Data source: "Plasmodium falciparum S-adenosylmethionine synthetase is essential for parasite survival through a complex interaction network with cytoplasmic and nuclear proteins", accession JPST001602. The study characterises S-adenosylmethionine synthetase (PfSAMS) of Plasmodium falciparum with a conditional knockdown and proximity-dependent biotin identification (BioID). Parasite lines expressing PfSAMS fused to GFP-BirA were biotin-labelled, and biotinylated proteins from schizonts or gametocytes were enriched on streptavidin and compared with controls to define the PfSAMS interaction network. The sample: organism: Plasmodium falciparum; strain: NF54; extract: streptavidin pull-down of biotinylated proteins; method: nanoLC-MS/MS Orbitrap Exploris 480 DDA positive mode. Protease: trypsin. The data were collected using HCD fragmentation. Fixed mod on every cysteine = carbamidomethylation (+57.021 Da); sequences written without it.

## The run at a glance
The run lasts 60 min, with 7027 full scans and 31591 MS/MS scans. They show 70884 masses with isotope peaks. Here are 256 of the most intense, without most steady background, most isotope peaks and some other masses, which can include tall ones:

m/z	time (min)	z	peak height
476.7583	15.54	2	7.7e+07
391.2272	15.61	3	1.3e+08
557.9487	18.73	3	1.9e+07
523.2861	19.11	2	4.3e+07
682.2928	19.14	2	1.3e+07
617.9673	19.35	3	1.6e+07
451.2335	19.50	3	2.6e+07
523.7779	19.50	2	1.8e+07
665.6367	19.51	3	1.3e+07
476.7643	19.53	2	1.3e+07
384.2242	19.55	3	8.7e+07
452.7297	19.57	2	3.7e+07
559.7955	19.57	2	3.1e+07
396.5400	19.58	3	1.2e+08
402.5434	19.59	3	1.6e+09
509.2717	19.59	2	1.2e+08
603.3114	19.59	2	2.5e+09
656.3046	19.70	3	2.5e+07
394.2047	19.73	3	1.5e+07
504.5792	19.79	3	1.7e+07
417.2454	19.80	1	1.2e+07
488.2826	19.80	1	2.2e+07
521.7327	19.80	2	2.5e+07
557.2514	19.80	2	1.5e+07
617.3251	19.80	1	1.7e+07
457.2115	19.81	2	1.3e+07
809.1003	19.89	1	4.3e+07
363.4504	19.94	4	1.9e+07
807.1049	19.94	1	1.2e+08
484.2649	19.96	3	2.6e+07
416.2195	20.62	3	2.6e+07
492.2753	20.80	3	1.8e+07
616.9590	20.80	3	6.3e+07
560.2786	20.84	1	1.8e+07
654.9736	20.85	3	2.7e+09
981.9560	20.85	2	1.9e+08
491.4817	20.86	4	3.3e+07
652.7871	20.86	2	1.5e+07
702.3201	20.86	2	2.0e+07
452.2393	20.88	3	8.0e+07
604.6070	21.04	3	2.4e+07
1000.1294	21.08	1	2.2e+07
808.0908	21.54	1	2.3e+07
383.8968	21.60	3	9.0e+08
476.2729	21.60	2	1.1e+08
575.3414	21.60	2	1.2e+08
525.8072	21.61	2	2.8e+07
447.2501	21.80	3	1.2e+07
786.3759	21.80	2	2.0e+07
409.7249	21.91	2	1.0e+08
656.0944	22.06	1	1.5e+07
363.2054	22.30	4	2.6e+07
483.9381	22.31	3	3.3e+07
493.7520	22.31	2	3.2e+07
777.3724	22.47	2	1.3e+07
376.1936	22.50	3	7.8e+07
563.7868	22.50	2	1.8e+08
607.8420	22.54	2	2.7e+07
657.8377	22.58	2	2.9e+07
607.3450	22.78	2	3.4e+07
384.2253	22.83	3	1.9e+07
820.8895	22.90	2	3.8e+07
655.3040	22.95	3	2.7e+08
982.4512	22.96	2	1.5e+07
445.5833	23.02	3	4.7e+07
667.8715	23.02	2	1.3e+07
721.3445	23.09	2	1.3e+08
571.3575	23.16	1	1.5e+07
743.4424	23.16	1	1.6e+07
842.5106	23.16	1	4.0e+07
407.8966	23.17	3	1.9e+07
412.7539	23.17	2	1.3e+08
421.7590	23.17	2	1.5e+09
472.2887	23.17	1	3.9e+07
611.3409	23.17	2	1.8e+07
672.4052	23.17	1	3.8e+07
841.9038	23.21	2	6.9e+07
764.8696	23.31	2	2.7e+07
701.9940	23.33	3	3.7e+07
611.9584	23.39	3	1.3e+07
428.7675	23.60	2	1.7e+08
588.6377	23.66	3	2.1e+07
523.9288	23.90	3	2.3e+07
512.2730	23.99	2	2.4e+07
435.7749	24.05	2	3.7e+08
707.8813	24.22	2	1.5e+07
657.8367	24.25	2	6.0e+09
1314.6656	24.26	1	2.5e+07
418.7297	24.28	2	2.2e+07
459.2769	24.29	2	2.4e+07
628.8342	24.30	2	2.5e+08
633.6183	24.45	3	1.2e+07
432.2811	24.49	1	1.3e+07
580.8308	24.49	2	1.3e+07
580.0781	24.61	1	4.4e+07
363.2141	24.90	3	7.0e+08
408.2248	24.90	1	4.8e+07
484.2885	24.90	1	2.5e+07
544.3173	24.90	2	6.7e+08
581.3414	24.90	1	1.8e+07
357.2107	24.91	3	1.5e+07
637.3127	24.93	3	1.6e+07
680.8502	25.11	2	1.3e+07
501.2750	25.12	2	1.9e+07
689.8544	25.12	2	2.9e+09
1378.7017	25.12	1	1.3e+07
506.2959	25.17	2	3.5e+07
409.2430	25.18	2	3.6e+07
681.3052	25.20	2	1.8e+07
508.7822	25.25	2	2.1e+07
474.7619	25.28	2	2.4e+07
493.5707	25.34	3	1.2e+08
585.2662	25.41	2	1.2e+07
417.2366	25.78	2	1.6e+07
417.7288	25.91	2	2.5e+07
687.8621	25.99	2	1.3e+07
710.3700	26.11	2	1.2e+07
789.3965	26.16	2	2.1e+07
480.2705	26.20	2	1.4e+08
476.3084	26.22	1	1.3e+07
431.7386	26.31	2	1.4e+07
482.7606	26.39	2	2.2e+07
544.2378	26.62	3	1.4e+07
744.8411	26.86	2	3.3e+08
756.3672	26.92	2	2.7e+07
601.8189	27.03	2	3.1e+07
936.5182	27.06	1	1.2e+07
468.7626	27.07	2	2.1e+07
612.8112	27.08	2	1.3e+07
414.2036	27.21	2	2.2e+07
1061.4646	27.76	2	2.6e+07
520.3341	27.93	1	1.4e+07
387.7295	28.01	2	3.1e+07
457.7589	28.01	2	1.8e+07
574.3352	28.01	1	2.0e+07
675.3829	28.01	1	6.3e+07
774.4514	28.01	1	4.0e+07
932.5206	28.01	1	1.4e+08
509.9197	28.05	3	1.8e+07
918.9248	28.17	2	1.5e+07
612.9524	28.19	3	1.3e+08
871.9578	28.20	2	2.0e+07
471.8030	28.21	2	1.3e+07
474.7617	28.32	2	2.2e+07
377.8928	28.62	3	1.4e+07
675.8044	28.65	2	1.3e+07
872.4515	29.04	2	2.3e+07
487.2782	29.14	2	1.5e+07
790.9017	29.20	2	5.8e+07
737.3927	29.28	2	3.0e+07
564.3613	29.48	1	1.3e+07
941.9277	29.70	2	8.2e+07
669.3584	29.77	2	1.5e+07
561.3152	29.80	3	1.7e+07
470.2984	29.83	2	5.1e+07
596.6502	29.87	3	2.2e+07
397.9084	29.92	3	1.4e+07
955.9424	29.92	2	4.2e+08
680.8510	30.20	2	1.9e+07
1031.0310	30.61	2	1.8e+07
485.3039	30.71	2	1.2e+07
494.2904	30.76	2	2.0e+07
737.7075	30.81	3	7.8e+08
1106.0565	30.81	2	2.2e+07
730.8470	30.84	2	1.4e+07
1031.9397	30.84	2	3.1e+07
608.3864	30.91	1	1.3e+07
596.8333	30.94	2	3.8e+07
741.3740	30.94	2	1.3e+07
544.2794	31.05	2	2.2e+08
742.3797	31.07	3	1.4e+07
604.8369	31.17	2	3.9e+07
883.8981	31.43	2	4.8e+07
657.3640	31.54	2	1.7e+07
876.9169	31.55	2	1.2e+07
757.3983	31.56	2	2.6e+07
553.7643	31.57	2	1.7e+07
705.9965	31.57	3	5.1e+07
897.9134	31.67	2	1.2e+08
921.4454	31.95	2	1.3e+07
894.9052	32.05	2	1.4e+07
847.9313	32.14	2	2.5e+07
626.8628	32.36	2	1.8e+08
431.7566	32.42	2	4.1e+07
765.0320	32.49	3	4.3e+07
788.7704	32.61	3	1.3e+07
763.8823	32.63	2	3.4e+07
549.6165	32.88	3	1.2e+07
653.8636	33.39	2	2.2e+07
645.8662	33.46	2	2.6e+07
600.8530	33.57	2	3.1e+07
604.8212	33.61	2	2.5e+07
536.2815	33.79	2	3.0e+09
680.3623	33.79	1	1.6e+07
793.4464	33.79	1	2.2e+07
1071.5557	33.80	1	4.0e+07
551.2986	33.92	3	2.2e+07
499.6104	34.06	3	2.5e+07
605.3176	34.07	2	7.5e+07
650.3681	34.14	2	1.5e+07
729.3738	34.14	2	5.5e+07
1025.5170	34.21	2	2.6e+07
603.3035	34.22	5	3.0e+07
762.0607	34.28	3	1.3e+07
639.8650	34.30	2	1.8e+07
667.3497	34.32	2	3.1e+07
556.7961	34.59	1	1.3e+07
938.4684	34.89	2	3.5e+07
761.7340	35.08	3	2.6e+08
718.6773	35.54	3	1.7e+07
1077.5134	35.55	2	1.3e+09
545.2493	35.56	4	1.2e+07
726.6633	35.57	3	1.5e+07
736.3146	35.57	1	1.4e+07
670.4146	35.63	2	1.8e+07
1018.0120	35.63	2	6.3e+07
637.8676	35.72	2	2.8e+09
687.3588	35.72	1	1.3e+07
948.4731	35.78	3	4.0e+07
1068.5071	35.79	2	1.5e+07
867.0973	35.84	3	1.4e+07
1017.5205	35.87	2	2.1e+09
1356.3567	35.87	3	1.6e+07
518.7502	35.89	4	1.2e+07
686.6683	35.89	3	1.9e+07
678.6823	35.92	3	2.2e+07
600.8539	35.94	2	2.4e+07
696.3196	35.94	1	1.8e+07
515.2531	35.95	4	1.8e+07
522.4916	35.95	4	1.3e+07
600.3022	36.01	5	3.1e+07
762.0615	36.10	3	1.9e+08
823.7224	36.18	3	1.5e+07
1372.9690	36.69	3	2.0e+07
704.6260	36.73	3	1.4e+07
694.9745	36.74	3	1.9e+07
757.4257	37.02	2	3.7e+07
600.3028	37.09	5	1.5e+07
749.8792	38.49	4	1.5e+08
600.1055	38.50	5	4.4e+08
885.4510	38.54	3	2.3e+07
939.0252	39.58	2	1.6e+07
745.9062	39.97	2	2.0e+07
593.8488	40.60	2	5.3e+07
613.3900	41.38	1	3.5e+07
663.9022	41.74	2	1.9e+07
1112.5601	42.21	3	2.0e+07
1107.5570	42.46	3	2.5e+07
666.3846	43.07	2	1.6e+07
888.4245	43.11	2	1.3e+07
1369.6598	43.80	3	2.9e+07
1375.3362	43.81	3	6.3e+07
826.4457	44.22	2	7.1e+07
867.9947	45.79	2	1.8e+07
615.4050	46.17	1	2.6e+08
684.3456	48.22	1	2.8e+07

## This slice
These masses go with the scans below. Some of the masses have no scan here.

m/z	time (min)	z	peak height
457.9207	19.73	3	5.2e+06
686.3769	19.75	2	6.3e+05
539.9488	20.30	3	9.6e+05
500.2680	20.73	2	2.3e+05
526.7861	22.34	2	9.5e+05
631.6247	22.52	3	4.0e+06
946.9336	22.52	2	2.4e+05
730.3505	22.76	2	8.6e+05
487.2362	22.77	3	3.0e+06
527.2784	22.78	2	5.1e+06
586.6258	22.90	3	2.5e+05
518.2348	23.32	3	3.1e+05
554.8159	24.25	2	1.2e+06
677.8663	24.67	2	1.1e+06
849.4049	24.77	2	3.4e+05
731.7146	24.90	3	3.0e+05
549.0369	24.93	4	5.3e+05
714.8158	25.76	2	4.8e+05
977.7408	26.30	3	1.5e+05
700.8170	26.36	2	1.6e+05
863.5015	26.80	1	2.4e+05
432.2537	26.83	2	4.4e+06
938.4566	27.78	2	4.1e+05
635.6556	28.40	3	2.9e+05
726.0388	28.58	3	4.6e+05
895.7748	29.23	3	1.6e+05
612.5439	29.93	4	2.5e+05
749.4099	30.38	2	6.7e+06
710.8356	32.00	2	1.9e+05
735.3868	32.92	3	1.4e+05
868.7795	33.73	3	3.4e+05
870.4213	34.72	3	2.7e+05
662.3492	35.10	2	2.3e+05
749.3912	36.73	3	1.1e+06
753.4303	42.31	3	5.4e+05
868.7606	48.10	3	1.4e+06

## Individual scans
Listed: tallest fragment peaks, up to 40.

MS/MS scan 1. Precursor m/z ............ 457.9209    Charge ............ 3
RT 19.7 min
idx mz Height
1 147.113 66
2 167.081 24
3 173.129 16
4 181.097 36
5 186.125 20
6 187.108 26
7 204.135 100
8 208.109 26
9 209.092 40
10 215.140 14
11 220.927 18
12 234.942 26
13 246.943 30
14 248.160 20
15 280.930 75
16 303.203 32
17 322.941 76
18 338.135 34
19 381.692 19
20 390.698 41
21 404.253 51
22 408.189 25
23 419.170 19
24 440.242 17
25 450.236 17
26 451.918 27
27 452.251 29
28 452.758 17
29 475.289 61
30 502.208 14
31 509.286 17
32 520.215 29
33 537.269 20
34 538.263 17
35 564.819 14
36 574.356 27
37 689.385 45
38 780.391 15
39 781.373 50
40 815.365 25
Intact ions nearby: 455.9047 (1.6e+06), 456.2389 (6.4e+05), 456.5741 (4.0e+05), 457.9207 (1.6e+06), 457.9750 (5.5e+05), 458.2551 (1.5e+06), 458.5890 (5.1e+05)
Likeliest peptide: QPELSKDVATVGK
Posterior probability: 0.99
Peak annotations: 147.11 = y1, 204.14 = y2, 303.20 = y3, 404.25 = y4, 475.29 = y5, 574.36 = y6, 689.39 = y7, 452.76 = y9^2+, 186.13 = y2-H2O, 187.11 = y2-NH3, 564.82 = y11-H2O^2+, 208.11 = b2-H2O, 209.09 = b2-NH3, 338.14 = b3-NH3, 450.24 = b4-H2O, 537.27 = b5-H2O, 780.39 = b7-H2O, 781.37 = b7-NH3, 390.70 = b7-H2O^2+, 451.92 = parent-H2O^3+, 452.25 = parent-NH3^3+

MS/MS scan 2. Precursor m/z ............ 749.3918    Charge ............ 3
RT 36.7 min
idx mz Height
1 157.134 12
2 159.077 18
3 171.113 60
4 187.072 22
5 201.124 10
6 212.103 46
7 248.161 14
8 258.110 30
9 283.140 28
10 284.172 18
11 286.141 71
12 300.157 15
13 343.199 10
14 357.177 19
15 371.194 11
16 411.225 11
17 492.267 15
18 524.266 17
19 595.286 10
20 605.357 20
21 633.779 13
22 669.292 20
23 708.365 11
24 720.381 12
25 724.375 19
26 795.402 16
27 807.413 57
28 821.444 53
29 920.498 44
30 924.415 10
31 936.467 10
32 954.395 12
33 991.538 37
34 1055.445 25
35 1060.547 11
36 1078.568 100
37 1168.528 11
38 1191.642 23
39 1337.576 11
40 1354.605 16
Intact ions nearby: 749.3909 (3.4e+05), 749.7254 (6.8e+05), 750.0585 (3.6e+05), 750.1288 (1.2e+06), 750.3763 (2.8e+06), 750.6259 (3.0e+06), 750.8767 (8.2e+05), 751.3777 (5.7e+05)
Likeliest peptide: LGVDNNLKIDDLDPSIFETK
Posterior probability: 0.90
Peak annotations: 248.16 = y2, 524.27 = y4, 821.44 = y7, 411.23 = y7^2+, 936.47 = y8, 171.11 = b2, 595.29 = b6-H2O, 708.37 = b7-H2O
Likely interfering peptide: VADALTNAVAHVDDMPNALSALSDLHAHK (4+, m/z 749.88): 284.17 = y2, 286.14 = b3, 357.18 = b4, 492.27 = y4, 605.36 = y5, 720.38 = y6, 807.41 = y7, 920.50 = y8, 991.54 = y9, 1078.57 = y10, 1191.64 = y11

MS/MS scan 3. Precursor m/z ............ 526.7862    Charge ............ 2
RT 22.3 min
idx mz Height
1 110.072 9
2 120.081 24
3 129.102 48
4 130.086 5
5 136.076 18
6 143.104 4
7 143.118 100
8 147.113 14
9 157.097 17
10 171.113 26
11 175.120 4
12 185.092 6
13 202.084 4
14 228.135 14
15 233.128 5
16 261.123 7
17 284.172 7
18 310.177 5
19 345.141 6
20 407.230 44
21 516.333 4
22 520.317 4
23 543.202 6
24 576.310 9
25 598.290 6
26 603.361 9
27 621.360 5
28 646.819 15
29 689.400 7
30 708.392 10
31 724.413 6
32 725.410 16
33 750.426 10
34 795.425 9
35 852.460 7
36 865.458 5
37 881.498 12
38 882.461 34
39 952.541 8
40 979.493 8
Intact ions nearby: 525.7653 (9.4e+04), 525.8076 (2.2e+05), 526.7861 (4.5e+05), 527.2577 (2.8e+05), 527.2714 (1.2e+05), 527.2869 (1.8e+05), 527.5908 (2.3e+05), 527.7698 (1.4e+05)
Likeliest peptide: GISSSTLPYK
Posterior probability: 0.99
Peak annotations: 147.11 = y1, 310.18 = y2, 407.23 = y3, 520.32 = y4, 621.36 = y5, 708.39 = y6, 795.43 = y7, 882.46 = y8, 171.11 = b2, 129.10 = y1-H2O, 130.09 = y1-NH3, 143.12 = a2, 233.13 = internal PY-CO, 261.12 = internal PY, 136.08 = imm. Y

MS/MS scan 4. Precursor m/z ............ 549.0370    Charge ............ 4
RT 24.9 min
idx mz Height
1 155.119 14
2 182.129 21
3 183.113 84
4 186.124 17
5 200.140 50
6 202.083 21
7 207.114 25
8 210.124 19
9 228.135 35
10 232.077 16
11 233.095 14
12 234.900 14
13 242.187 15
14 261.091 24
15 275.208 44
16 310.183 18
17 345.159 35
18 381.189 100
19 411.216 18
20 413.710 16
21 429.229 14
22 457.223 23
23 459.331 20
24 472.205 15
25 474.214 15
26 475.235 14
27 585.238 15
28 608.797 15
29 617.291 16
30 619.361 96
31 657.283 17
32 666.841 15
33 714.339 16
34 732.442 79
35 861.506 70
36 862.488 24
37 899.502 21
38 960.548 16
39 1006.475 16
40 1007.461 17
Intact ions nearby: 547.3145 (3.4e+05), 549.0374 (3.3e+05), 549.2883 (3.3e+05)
Likeliest peptide: QVMEDKLSTSNVEICAIKK
Posterior probability: 0.90
Peak annotations: 275.21 = y2, 459.33 = y4, 619.36 = y5, 310.18 = y5^2+, 732.44 = y6, 960.55 = y8, 228.14 = b2, 617.29 = b11^2+, 666.84 = y12-NH3^2+, 210.12 = b2-H2O, 585.24 = b5-H2O, 413.71 = b7-H2O^2+, 457.22 = b8-H2O^2+, 200.14 = a2, 202.08 = internal SN, 232.08 = internal CA, 233.10 = internal ME-CO, 242.19 = internal KL, 261.09 = internal ME, 345.16 = internal ICA

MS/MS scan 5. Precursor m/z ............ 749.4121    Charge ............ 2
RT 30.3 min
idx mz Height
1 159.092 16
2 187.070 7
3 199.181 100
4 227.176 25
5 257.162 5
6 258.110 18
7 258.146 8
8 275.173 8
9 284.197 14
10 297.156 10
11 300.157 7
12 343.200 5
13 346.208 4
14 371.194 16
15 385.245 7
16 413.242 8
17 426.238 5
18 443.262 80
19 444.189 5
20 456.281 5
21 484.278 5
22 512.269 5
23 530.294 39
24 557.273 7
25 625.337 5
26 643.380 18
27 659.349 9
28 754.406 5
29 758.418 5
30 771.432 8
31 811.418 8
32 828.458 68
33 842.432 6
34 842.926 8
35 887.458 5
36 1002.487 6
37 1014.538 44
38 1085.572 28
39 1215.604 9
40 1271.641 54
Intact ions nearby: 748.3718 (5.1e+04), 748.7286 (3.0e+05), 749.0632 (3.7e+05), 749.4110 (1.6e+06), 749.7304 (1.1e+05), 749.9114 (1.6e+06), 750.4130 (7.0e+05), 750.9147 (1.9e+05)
Likeliest peptide: LIGEAWGQLSPAQK
Posterior probability: 0.99
Peak annotations: 275.17 = y2, 346.21 = y3, 443.26 = y4, 530.29 = y5, 643.38 = y6, 771.43 = y7, 828.46 = y8, 1014.54 = y9, 1085.57 = y10, 1271.64 = y12, 227.18 = b2, 284.20 = b3, 413.24 = b4, 484.28 = b5, 257.16 = y2-H2O, 258.15 = y2-NH3, 426.24 = y4-NH3, 754.41 = y7-NH3, 199.18 = a2, 385.25 = a4, 456.28 = a5, 187.07 = internal GE, 258.11 = internal GEA, 297.16 = internal PAQ, 300.16 = internal IGE, 371.19 = internal IGEA, 444.19 = internal GEAW, 159.09 = imm. W

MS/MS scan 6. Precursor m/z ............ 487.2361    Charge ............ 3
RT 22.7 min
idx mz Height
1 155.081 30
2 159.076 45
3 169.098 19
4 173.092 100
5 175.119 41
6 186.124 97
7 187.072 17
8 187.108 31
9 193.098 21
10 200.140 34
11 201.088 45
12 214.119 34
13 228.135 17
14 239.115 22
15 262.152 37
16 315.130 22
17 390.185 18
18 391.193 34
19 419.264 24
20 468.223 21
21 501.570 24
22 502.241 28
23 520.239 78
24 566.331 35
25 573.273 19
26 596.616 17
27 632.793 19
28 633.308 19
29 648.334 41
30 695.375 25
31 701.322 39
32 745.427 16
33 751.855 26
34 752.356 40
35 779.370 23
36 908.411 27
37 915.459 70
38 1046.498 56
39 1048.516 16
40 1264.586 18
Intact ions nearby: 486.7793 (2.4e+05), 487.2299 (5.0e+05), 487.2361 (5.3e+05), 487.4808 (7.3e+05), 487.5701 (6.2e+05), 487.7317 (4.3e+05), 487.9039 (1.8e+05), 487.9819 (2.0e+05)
Likeliest peptide: AENVMGYEFSGKK
Posterior probability: 0.99
Peak annotations: 419.26 = y4, 566.33 = y5, 695.38 = y6, 915.46 = y8, 1046.50 = y9, 201.09 = b2, 315.13 = b3, 173.09 = a2

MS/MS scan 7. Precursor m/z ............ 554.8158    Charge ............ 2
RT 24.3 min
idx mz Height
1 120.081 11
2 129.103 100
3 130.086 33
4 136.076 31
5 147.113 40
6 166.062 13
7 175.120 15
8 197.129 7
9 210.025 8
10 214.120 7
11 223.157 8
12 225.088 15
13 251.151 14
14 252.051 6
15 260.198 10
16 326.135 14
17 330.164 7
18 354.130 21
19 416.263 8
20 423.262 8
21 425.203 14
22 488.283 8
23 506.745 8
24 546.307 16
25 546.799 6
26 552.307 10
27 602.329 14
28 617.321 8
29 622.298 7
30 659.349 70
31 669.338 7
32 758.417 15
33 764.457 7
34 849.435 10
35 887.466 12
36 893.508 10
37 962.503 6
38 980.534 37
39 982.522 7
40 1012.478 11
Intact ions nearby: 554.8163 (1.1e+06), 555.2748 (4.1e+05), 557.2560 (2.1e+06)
Likeliest peptide: KSELVEYLK
Posterior probability: 0.99
Peak annotations: 147.11 = y1, 260.20 = y2, 423.26 = y3, 552.31 = y4, 764.46 = y6, 893.51 = y7, 980.53 = y8, 849.44 = b7, 129.10 = y1-H2O, 130.09 = y1-NH3, 669.34 = b6-NH3, 546.31 = parent-NH3^2+, 136.08 = imm. Y

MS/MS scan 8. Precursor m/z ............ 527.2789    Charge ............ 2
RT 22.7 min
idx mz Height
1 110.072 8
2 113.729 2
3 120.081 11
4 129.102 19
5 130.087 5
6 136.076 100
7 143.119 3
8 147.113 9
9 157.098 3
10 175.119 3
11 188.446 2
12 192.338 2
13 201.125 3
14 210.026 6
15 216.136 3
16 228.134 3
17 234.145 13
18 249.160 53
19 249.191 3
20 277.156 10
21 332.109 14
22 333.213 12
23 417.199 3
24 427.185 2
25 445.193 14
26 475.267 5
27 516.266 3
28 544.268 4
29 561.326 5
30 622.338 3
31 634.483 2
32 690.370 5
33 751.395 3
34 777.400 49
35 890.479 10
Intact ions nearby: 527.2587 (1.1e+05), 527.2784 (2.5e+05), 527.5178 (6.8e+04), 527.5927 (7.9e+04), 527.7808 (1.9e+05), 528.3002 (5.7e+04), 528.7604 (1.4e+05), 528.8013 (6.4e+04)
Likeliest peptide: YLSEDIVSK
Posterior probability: 0.99
Peak annotations: 147.11 = y1, 234.15 = y2, 333.21 = y3, 561.33 = y5, 690.37 = y6, 777.40 = y7, 890.48 = y8, 277.16 = b2, 129.10 = y1-H2O, 130.09 = y1-NH3, 216.14 = y2-H2O, 249.16 = a2, 201.13 = internal LS, 332.11 = internal SED, 445.19 = internal LSED, 136.08 = imm. Y

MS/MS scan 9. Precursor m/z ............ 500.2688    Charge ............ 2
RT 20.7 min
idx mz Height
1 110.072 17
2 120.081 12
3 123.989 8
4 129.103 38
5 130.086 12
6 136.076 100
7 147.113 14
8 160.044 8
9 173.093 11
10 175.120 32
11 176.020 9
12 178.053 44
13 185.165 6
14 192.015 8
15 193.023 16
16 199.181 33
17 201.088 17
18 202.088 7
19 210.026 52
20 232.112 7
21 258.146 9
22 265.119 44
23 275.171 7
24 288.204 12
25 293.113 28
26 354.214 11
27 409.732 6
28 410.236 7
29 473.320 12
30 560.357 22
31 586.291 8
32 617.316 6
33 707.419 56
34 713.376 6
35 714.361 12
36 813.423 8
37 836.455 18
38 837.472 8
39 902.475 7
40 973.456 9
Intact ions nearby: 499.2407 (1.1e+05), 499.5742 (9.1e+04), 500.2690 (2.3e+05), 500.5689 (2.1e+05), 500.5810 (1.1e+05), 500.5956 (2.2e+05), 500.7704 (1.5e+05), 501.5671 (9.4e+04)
Likeliest peptide: YEFSGLKR
Posterior probability: 0.90
Peak annotations: 175.12 = y1, 473.32 = y4, 560.36 = y5, 707.42 = y6, 354.21 = y6^2+, 836.46 = y7, 293.11 = b2, 409.73 = y7-H2O^2+, 265.12 = a2, 258.15 = internal SGL, 120.08 = imm. F, 136.08 = imm. Y

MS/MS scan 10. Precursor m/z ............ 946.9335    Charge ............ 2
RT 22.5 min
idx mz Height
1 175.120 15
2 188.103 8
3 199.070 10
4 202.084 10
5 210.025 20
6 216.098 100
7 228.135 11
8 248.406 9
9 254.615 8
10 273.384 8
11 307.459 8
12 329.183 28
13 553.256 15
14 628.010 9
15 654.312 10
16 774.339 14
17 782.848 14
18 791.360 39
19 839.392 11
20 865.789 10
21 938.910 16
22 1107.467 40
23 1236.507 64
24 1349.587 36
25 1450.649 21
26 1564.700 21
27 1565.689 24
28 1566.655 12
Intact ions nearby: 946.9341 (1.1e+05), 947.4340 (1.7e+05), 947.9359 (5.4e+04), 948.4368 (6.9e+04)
Likeliest peptide: TNINTLENSDHTCFAR
Posterior probability: 0.99
Peak annotations: 175.12 = y1, 553.26 = y4, 654.31 = y5, 791.36 = y6, 1107.47 = y9, 1236.51 = y10, 1349.59 = y11, 1450.65 = y12, 1564.70 = y13, 782.85 = y13^2+, 839.39 = y14^2+, 216.10 = b2, 329.18 = b3, 774.34 = y6-NH3, 199.07 = b2-NH3, 188.10 = a2, 202.08 = internal NS, 228.14 = internal NI

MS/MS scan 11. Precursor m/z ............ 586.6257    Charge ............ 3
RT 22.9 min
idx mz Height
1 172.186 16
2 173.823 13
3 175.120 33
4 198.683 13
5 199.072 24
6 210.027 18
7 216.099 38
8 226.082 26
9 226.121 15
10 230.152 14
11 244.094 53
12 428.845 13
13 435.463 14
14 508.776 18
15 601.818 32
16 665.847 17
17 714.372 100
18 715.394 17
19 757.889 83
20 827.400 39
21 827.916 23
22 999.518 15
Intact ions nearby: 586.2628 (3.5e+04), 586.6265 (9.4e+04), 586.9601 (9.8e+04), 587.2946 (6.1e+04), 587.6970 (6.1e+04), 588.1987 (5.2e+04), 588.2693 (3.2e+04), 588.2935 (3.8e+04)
Likeliest peptide: NESPQWVEETNIRR
Posterior probability: 0.90
Peak annotations: 175.12 = y1, 508.78 = y8^2+, 601.82 = y9^2+, 665.85 = y10^2+, 714.37 = y11^2+, 757.89 = y12^2+, 244.09 = b2, 999.52 = y8-NH3, 226.08 = b2-H2O, 216.10 = a2, 226.12 = internal PQ

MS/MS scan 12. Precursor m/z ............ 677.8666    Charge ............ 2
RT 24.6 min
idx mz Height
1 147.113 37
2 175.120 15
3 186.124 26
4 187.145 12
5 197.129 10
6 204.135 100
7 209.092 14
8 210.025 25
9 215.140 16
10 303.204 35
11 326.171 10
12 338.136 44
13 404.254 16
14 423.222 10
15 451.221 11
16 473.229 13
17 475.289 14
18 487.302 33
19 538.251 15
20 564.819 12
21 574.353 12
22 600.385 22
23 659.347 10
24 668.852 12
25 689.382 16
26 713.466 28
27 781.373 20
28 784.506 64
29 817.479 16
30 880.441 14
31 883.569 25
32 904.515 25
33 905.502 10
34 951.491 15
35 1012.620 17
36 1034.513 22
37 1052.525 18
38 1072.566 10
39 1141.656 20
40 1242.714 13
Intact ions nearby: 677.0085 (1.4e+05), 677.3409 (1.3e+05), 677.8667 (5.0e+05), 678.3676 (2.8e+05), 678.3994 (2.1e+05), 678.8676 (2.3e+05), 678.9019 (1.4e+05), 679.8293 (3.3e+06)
Relative to scan 1, the neutral mass is about 17.02 Da lighter. Recurring here: that scan's y1, y2, y3, y4, y5, y6 and y7.
Likeliest peptide: (-17.03)-QPELSKDVATVGK
Posterior probability: 0.99
Peak annotations: 147.11 = y1, 204.14 = y2, 303.20 = y3, 404.25 = y4, 475.29 = y5, 574.35 = y6, 689.38 = y7, 817.48 = y8, 904.52 = y9, 209.09 = b2, 338.14 = b3, 451.22 = b4, 538.25 = b5, 781.37 = b7, 880.44 = b8, 951.49 = b9, 1052.53 = b10, 186.12 = y2-H2O, 564.82 = y11-H2O^2+, 1034.51 = b10-H2O, 423.22 = a4, 668.85 = parent-H2O^2+
Likely interfering peptide: ITEEVAIIPSKR (2+, m/z 678.40): 175.12 = y1, 215.14 = b2, 487.30 = y4, 600.39 = y5, 713.47 = y6, 784.51 = y7, 883.57 = y8, 1012.62 = y9, 1141.66 = y10, 1242.71 = y11

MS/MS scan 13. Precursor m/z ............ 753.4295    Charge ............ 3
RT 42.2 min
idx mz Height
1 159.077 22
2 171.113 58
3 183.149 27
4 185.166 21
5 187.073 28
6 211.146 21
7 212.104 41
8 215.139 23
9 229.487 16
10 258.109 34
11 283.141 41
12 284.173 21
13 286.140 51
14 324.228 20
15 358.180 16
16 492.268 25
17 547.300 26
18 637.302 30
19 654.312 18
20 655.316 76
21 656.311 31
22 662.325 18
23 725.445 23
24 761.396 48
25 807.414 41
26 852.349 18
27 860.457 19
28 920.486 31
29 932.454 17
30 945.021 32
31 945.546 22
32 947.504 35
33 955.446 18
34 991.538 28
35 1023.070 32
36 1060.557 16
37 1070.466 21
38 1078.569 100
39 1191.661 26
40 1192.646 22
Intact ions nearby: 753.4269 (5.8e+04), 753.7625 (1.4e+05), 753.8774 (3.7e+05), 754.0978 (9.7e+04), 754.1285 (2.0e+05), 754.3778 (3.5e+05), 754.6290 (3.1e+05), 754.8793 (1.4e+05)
Likeliest peptide: LTGVAFRVPIGTVSVVDLVCR
Posterior probability: 0.90
Peak annotations: 547.30 = y4, 662.33 = y5, 761.40 = y6, 860.46 = y7, 947.50 = y8, 215.14 = b2
Likely interfering peptide: VADALTNAVAHVDDM(+15.99)PNALSALSDLHAHK (4+, m/z 753.88): 171.11 = b2, 284.17 = y2, 286.14 = b3, 492.27 = y4, 807.41 = y7, 920.49 = y8

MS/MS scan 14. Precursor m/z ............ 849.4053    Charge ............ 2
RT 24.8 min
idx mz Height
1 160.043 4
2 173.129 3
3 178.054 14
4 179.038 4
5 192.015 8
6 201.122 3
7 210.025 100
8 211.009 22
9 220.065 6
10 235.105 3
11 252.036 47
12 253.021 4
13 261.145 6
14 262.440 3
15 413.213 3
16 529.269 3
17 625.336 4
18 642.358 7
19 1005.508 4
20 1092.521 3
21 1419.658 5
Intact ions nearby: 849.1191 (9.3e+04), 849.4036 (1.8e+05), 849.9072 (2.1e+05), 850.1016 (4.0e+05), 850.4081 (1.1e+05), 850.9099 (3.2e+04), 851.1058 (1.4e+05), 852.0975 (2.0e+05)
Likeliest peptide: KTNNAISFESNSGSLE
Posterior probability: 0.90
Peak annotations: 261.15 = y2, 529.27 = b5, 642.36 = b6, 1005.51 = b9, 1092.52 = b10, 625.34 = b6-NH3, 1419.66 = b14-H2O

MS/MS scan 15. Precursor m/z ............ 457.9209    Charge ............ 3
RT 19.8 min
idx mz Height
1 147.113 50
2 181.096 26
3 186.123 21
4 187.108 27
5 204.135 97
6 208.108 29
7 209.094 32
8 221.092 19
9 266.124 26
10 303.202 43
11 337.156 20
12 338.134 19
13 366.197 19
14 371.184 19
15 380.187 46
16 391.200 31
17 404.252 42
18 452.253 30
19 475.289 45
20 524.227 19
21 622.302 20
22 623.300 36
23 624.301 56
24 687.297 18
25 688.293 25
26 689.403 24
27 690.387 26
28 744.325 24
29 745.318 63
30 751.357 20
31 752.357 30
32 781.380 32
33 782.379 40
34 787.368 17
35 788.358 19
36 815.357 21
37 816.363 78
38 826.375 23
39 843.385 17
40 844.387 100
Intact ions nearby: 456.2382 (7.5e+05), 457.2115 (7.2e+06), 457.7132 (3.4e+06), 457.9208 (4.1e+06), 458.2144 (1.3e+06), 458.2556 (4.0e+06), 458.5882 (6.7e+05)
The same precursor as scan 1 and at about the same time. Shared peaks include scan 1's y1, y2, y3, y4 and y5.
Likeliest peptide: QPELSKDVATVGK
Posterior probability: 0.90
Peak annotations: 147.11 = y1, 204.14 = y2, 303.20 = y3, 404.25 = y4, 475.29 = y5, 186.12 = y2-H2O, 187.11 = y2-NH3, 208.11 = b2-H2O, 209.09 = b2-NH3, 337.16 = b3-H2O, 338.13 = b3-NH3, 781.38 = b7-NH3, 452.25 = parent-NH3^3+

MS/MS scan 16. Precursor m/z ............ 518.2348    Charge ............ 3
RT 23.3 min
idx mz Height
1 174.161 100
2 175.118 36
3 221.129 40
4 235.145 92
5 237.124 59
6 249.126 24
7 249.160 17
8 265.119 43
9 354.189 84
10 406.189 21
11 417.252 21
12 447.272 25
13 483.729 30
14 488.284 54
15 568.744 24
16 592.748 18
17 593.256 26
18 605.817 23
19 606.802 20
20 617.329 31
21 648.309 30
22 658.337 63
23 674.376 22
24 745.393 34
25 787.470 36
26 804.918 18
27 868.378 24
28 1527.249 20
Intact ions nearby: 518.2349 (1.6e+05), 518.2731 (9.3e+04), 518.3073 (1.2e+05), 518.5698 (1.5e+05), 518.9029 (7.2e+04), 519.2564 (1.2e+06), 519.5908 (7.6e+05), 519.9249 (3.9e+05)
Likeliest peptide: unidentified

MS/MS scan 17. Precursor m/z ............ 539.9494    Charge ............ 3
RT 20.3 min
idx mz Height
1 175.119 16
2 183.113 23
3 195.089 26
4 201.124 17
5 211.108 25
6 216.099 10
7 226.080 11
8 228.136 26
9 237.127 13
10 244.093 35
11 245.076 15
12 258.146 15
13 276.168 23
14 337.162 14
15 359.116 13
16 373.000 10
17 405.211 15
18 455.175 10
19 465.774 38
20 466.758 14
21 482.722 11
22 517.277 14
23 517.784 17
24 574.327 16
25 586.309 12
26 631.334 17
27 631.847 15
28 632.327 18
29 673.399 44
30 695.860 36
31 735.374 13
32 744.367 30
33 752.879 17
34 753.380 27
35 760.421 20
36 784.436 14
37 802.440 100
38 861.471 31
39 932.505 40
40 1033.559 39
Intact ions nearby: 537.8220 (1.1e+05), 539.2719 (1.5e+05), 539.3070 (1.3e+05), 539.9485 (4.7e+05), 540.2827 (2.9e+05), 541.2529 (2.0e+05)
Likeliest peptide: LNEDLTATKENIEK
Posterior probability: 0.99
Peak annotations: 632.33 = y5, 760.42 = y6, 861.47 = y7, 932.51 = y8, 466.76 = y8^2+, 1033.56 = y9, 517.28 = y9^2+, 631.33 = y11^2+, 695.86 = y12^2+, 752.88 = y13^2+, 228.14 = b2, 258.15 = y2-H2O, 744.37 = y13-NH3^2+, 211.11 = b2-NH3, 455.18 = b4-NH3, 753.38 = y13^2+ M+1

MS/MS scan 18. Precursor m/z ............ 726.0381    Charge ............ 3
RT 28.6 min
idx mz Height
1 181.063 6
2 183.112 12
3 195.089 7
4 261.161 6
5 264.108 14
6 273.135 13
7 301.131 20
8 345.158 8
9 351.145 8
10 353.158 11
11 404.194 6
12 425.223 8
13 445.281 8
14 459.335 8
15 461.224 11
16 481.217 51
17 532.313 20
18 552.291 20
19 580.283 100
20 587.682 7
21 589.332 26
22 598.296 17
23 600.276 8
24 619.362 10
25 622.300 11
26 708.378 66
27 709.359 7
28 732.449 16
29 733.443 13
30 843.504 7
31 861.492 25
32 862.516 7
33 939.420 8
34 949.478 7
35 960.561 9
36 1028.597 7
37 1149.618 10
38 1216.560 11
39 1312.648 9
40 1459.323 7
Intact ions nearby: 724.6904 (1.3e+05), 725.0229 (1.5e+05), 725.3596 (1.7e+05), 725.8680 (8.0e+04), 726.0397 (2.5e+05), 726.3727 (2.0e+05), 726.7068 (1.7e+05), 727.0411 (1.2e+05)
Relative to scan 4, the neutral mass is about 17.03 Da lighter. Recurring here: that scan's y4, y5, y6 and y8.
Likeliest peptide: (-17.03)-QVMEDKLSTSNVEICAIKK
Posterior probability: 0.90
Peak annotations: 459.34 = y4, 619.36 = y5, 732.45 = y6, 861.49 = y7, 960.56 = y8, 1216.56 = b11, 600.28 = b11-NH3^2+, 183.11 = a2

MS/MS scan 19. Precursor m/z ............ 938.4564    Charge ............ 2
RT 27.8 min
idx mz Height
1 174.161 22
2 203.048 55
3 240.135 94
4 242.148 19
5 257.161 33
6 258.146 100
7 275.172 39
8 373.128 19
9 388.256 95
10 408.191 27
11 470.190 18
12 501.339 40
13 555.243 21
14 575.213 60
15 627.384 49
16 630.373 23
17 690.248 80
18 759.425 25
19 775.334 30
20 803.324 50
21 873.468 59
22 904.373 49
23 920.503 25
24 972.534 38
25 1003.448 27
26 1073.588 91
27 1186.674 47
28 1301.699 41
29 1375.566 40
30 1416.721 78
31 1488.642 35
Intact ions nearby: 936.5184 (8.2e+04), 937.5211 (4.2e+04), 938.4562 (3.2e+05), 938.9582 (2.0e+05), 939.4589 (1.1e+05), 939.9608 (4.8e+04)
Likeliest peptide: (+42.01)-CEKDDITVNEEILQK
Posterior probability: 0.99
Peak annotations: 275.17 = y2, 388.26 = y3, 501.34 = y4, 759.43 = y6, 873.47 = y7, 972.53 = y8, 1073.59 = y9, 1186.67 = y10, 1301.70 = y11, 1416.72 = y12, 203.05 = b1, 575.21 = b4, 690.25 = b5, 803.32 = b6, 904.37 = b7, 1003.45 = b8, 1375.57 = b11, 1488.64 = b12, 257.16 = y2-H2O, 258.15 = y2-NH3, 775.33 = a6, 242.15 = internal LQ

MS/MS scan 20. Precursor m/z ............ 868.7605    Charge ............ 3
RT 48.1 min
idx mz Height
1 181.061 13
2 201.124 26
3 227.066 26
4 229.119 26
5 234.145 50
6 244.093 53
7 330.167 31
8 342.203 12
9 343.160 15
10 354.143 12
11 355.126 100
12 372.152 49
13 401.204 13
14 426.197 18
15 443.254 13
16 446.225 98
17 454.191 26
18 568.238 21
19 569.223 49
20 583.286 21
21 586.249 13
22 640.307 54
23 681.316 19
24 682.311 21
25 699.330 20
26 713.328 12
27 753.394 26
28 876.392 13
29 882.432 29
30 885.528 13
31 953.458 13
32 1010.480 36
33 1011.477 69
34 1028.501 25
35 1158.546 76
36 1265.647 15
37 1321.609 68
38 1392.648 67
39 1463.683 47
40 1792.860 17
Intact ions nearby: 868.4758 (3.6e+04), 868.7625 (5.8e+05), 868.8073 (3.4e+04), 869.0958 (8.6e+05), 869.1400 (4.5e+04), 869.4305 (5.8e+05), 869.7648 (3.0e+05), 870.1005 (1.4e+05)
Likeliest peptide: QDQVDILTDLAAYFEEIGHPDSK
Posterior probability: 0.99
Peak annotations: 234.15 = y2, 446.23 = y4, 583.29 = y5, 640.31 = y6, 753.39 = y7, 882.43 = y8, 1011.48 = y9, 1158.55 = y10, 1321.61 = y11, 1392.65 = y12, 1463.68 = y13, 244.09 = b2, 372.15 = b3, 586.25 = b5, 699.33 = b6, 1028.50 = b9, 227.07 = b2-NH3, 354.14 = b3-H2O, 355.13 = b3-NH3, 454.19 = b4-NH3, 568.24 = b5-H2O, 569.22 = b5-NH3, 681.32 = b6-H2O, 682.31 = b6-NH3, 1010.48 = b9-H2O, 1265.65 = b12-H2O, 201.12 = internal DI-CO, 229.12 = internal DI, 330.17 = internal LTD, 342.20 = internal DIL, 343.16 = internal DQV, 401.20 = internal TDLA, 443.25 = internal DILT

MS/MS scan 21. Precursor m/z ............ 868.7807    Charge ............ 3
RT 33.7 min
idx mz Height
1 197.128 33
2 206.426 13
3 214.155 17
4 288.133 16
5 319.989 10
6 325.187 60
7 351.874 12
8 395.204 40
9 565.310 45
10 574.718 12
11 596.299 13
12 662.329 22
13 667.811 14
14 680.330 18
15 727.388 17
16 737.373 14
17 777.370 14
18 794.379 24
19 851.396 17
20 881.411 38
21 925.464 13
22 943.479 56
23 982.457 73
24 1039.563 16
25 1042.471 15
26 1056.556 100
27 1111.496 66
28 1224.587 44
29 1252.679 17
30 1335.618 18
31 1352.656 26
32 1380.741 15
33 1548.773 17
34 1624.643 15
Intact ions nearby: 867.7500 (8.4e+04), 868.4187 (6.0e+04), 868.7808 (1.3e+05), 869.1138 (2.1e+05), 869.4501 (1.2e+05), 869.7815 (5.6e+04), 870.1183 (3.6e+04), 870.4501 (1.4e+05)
Likeliest peptide: KNLEEISEIPVQLETSNDGIGYR
Posterior probability: 0.99
Peak annotations: 395.20 = y3, 565.31 = y5, 680.33 = y6, 794.38 = y7, 881.41 = y8, 982.46 = y9, 1111.50 = y10, 1224.59 = y11, 1352.66 = y12, 1548.77 = y14, 727.39 = b6, 943.48 = b8, 1056.56 = b9, 1252.68 = b11, 1380.74 = b12, 662.33 = y6-H2O, 1335.62 = y12-NH3, 667.81 = y12-H2O^2+, 596.30 = b5-H2O, 925.46 = b8-H2O, 197.13 = internal PV, 325.19 = internal PVQ

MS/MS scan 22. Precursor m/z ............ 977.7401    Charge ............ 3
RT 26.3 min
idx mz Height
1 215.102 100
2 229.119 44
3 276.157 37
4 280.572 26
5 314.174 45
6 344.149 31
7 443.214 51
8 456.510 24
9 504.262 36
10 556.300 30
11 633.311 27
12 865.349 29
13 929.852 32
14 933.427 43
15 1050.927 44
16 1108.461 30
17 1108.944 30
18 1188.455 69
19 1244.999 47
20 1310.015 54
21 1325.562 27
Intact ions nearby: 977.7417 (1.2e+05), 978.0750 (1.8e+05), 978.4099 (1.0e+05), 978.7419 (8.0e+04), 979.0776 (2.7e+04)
Likeliest peptide: VDVELCDIEEGDDHNEEANDEVEEK
Posterior probability: 0.99
Peak annotations: 276.16 = y2, 504.26 = y4, 633.31 = y5, 933.43 = y8, 865.35 = y15^2+, 929.85 = y16^2+, 1050.93 = y18^2+, 1108.46 = y19^2+, 1188.46 = y20^2+, 1245.00 = y21^2+, 215.10 = b2, 314.17 = b3, 443.21 = b4, 556.30 = b5, 229.12 = internal VE, 344.15 = internal DVE

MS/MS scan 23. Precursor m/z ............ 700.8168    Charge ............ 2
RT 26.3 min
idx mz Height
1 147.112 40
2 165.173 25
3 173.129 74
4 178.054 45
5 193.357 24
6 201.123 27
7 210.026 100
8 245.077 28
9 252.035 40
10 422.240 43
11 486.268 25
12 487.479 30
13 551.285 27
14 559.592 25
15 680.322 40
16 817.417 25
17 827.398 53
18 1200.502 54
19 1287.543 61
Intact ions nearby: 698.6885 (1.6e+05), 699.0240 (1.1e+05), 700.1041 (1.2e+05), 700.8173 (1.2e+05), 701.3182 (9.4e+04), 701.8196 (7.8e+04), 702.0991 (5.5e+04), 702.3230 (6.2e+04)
Likeliest peptide: LSDEEFEEFQK
Posterior probability: 0.99
Peak annotations: 147.11 = y1, 422.24 = y3, 551.29 = y4, 680.32 = y5, 827.40 = y6, 1200.50 = y9, 1287.54 = y10, 201.12 = b2, 173.13 = a2, 245.08 = internal DE

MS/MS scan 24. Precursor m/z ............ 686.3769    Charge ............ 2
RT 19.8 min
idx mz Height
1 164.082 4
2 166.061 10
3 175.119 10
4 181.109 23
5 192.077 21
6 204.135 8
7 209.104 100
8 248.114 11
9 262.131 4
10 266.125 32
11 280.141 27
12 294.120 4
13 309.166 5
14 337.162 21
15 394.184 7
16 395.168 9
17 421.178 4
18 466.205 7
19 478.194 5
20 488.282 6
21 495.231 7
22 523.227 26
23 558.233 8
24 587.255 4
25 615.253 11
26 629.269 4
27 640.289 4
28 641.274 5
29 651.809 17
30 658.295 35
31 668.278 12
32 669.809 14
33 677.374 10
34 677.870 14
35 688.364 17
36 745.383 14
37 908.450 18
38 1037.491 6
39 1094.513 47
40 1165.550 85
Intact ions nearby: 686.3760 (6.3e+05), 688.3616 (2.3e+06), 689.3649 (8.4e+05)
Likeliest peptide: QPELSKDVATVGK
Posterior probability: 0.60
Peak annotations: 204.14 = y2, 677.37 = parent-H2O^2+, 677.87 = parent-NH3^2+

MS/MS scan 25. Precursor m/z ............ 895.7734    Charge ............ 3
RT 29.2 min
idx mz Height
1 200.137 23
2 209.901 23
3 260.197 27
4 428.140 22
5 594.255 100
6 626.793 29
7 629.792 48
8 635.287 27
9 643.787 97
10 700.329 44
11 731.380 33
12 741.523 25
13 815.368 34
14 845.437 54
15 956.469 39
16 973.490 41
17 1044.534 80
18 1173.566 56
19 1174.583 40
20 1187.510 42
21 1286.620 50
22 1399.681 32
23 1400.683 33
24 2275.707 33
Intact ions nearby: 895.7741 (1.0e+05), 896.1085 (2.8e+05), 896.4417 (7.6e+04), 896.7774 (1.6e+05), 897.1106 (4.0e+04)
Likeliest peptide: (+42.01)-SKEQYHDQEVLLEAQNNDEILK
Posterior probability: 0.90
Peak annotations: 260.20 = y2, 845.44 = y7, 973.49 = y8, 1044.53 = y9, 1173.57 = y10, 815.37 = b6, 594.26 = b9^2+, 643.79 = b10^2+, 700.33 = b11^2+, 956.47 = y8-NH3

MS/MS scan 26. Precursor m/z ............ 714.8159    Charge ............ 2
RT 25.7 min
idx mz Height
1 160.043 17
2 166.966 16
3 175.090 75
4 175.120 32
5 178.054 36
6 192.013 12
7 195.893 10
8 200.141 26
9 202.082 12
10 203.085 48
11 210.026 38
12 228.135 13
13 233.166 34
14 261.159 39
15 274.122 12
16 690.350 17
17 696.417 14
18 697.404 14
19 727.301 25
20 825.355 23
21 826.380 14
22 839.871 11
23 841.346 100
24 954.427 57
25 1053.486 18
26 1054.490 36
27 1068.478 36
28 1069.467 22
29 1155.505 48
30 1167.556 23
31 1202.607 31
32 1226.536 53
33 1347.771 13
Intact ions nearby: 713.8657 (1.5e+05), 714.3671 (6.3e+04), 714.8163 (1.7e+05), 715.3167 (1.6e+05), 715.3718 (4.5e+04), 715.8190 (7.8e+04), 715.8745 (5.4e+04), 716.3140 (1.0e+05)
Likeliest peptide: AMASNINCNFMR
Posterior probability: 0.99
Peak annotations: 175.12 = y1, 727.30 = y5, 841.35 = y6, 954.43 = y7, 1068.48 = y8, 1155.51 = y9, 1226.54 = y10, 203.09 = b2, 274.12 = b3, 175.09 = a2, 200.14 = internal NI-CO, 202.08 = internal SN, 228.14 = internal NI

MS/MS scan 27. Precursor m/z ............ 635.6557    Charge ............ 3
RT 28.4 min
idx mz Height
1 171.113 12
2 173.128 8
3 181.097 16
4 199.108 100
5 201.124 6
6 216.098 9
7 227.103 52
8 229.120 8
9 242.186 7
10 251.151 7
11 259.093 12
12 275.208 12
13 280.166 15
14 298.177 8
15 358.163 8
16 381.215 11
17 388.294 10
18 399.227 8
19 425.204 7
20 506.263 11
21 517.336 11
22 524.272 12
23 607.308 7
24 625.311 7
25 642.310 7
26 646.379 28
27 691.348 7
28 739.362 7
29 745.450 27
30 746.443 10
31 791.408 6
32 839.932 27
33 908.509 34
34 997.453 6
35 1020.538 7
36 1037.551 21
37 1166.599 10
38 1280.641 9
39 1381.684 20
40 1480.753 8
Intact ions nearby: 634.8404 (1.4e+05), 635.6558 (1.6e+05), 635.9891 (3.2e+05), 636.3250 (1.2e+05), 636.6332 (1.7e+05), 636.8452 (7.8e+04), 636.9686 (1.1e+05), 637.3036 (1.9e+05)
Likeliest peptide: PEPTVTNEEYVEELKK
Posterior probability: 0.99
Peak annotations: 275.21 = y2, 388.29 = y3, 517.34 = y4, 646.38 = y5, 745.45 = y6, 908.51 = y7, 1037.55 = y8, 1166.60 = y9, 1280.64 = y10, 1381.68 = y11, 691.35 = y11^2+, 1480.75 = y12, 791.41 = y13^2+, 839.93 = y14^2+, 227.10 = b2, 425.20 = b4, 524.27 = b5, 625.31 = b6, 739.36 = b7, 997.45 = b9, 1020.54 = y8-NH3, 506.26 = b5-H2O, 607.31 = b6-H2O, 199.11 = a2, 173.13 = internal TV-CO, 201.12 = internal TV, 216.10 = internal TN, 229.12 = internal VE, 242.19 = internal LK, 259.09 = internal EE, 280.17 = internal PTV-H2O, 298.18 = internal PTV, 358.16 = internal VEE, 399.23 = internal PTVT, 642.31 = internal PTVTNE

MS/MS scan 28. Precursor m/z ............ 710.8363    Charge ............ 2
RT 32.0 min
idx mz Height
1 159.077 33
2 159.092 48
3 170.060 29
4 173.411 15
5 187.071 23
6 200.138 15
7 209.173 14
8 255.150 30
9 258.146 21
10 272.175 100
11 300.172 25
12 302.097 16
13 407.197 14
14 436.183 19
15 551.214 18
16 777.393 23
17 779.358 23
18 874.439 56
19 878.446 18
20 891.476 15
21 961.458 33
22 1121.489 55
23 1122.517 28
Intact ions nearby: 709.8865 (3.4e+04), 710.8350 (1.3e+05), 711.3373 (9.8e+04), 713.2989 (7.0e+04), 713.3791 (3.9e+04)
Likeliest peptide: WICSPLLDCEK
Posterior probability: 0.99
Peak annotations: 436.18 = y3, 551.21 = y4, 777.39 = y6, 874.44 = y7, 961.46 = y8, 1121.49 = y9, 300.17 = b2, 258.15 = y2-H2O, 272.18 = a2, 159.09 = imm. W

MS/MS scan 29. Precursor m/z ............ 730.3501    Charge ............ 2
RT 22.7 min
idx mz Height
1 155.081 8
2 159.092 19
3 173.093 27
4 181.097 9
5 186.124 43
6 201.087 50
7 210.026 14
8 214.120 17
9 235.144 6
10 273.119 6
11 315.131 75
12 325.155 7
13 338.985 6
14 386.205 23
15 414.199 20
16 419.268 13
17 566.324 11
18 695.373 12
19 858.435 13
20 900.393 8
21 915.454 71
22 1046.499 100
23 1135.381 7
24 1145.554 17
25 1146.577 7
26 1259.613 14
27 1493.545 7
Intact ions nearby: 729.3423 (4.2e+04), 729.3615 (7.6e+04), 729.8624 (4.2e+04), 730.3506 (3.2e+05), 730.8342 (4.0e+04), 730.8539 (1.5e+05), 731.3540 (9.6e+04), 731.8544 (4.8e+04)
Same neutral mass as scan 6, in a different charge state and at about the same time. The peaks in common include that scan's b2, b3, y4, y5, y6, y8 and y9.
Likeliest peptide: AENVMGYEFSGKK
Posterior probability: 0.99
Peak annotations: 419.27 = y4, 566.32 = y5, 695.37 = y6, 858.44 = y7, 915.45 = y8, 1046.50 = y9, 1145.55 = y10, 1259.61 = y11, 201.09 = b2, 315.13 = b3, 414.20 = b4, 173.09 = a2, 386.21 = a4, 186.12 = internal GK, 214.12 = internal NV

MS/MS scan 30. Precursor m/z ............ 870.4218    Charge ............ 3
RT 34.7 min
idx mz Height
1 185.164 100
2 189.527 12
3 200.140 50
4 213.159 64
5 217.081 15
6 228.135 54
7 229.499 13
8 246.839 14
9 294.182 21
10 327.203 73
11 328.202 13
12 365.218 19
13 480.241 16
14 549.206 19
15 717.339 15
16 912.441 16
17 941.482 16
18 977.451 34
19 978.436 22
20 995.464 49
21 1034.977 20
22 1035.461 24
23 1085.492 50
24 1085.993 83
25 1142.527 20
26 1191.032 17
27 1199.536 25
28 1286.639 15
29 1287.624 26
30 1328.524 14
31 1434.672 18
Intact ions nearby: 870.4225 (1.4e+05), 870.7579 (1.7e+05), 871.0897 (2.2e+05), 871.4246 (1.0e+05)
Likeliest peptide: VLNITDMNSTSFYKGETVEDAFK
Posterior probability: 0.99
Peak annotations: 294.18 = y2, 365.22 = y3, 480.24 = y4, 995.46 = y9, 1286.64 = y11, 717.34 = y12^2+, 977.45 = y17^2+, 1034.98 = y18^2+, 1085.49 = y19^2+, 213.16 = b2, 327.20 = b3, 978.44 = y9-NH3, 185.16 = a2, 200.14 = internal LN-CO, 217.08 = internal TD, 228.14 = internal LN, 1085.99 = y19^2+ M+1

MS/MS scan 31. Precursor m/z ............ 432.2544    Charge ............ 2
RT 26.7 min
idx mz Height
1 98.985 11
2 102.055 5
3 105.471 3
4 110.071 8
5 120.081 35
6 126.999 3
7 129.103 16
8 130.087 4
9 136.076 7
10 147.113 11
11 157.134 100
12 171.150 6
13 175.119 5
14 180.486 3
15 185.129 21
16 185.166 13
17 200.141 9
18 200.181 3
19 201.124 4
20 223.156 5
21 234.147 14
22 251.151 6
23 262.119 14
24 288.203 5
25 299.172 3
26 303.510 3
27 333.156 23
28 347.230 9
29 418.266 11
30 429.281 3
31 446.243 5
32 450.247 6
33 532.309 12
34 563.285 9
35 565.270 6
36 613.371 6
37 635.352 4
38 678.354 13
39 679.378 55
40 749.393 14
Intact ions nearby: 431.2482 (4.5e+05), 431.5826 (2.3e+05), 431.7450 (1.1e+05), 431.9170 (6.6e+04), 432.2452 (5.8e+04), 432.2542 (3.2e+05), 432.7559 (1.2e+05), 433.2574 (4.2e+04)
Likeliest peptide: AIFNALSK
Posterior probability: 0.99
Peak annotations: 147.11 = y1, 234.15 = y2, 347.23 = y3, 418.27 = y4, 532.31 = y5, 679.38 = y6, 185.13 = b2, 446.24 = b4, 129.10 = y1-H2O, 130.09 = y1-NH3, 201.12 = y4-NH3^2+, 157.13 = a2, 262.12 = internal FN, 299.17 = internal NAL, 333.16 = internal FNA, 120.08 = imm. F

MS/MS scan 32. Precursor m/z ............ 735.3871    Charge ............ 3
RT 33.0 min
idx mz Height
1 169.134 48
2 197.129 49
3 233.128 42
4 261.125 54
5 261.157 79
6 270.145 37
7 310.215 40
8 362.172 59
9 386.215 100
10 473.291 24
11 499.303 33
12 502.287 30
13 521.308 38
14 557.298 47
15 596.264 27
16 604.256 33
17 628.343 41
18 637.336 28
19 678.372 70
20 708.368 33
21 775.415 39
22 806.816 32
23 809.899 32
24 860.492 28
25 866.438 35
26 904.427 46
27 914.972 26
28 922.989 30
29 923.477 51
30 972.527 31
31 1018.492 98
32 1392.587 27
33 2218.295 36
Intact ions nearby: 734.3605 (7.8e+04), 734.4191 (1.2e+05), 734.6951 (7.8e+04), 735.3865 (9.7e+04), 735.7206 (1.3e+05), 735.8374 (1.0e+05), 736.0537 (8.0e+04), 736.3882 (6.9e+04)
Likeliest peptide: YPVLLSNGDKVNEFEIPGGR
Posterior probability: 0.90
Peak annotations: 386.22 = y4, 499.30 = y5, 628.34 = y6, 775.42 = y7, 1018.49 = y9, 809.90 = y15^2+, 866.44 = y16^2+, 922.99 = y17^2+, 972.53 = y18^2+, 261.13 = b2, 233.13 = a2, 310.22 = internal PVL

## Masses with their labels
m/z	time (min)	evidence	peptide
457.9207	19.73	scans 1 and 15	QPELSKDVATVGK
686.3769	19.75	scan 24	QPELSKDVATVGK (uncertain)
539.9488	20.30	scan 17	LNEDLTATKENIEK
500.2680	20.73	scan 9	YEFSGLKR
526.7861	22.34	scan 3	GISSSTLPYK
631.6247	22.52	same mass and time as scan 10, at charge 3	TNINTLENSDHTCFAR
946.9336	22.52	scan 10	TNINTLENSDHTCFAR
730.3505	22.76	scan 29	AENVMGYEFSGKK
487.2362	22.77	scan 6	AENVMGYEFSGKK
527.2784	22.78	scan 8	YLSEDIVSK
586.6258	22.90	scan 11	NESPQWVEETNIRR
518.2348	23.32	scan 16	unknown
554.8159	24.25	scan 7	KSELVEYLK
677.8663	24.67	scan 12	(-17.03)-QPELSKDVATVGK
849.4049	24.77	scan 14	KTNNAISFESNSGSLE
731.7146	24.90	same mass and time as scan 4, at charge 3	QVMEDKLSTSNVEICAIKK
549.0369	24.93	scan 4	QVMEDKLSTSNVEICAIKK
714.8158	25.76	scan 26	AMASNINCNFMR
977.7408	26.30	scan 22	VDVELCDIEEGDDHNEEANDEVEEK
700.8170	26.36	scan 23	LSDEEFEEFQK
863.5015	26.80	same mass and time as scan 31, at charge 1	AIFNALSK
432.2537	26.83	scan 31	AIFNALSK
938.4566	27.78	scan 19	(+42.01)-CEKDDITVNEEILQK
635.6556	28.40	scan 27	PEPTVTNEEYVEELKK
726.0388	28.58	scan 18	(-17.03)-QVMEDKLSTSNVEICAIKK
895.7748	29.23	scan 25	(+42.01)-SKEQYHDQEVLLEAQNNDEILK
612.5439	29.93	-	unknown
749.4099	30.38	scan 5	LIGEAWGQLSPAQK
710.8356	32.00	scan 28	WICSPLLDCEK
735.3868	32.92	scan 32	YPVLLSNGDKVNEFEIPGGR
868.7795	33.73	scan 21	KNLEEISEIPVQLETSNDGIGYR
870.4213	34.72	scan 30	VLNITDMNSTSFYKGETVEDAFK
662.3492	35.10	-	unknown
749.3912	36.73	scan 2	LGVDNNLKIDDLDPSIFETK
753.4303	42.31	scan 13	LTGVAFRVPIGTVSVVDLVCR
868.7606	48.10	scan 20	QDQVDILTDLAAYFEEIGHPDSK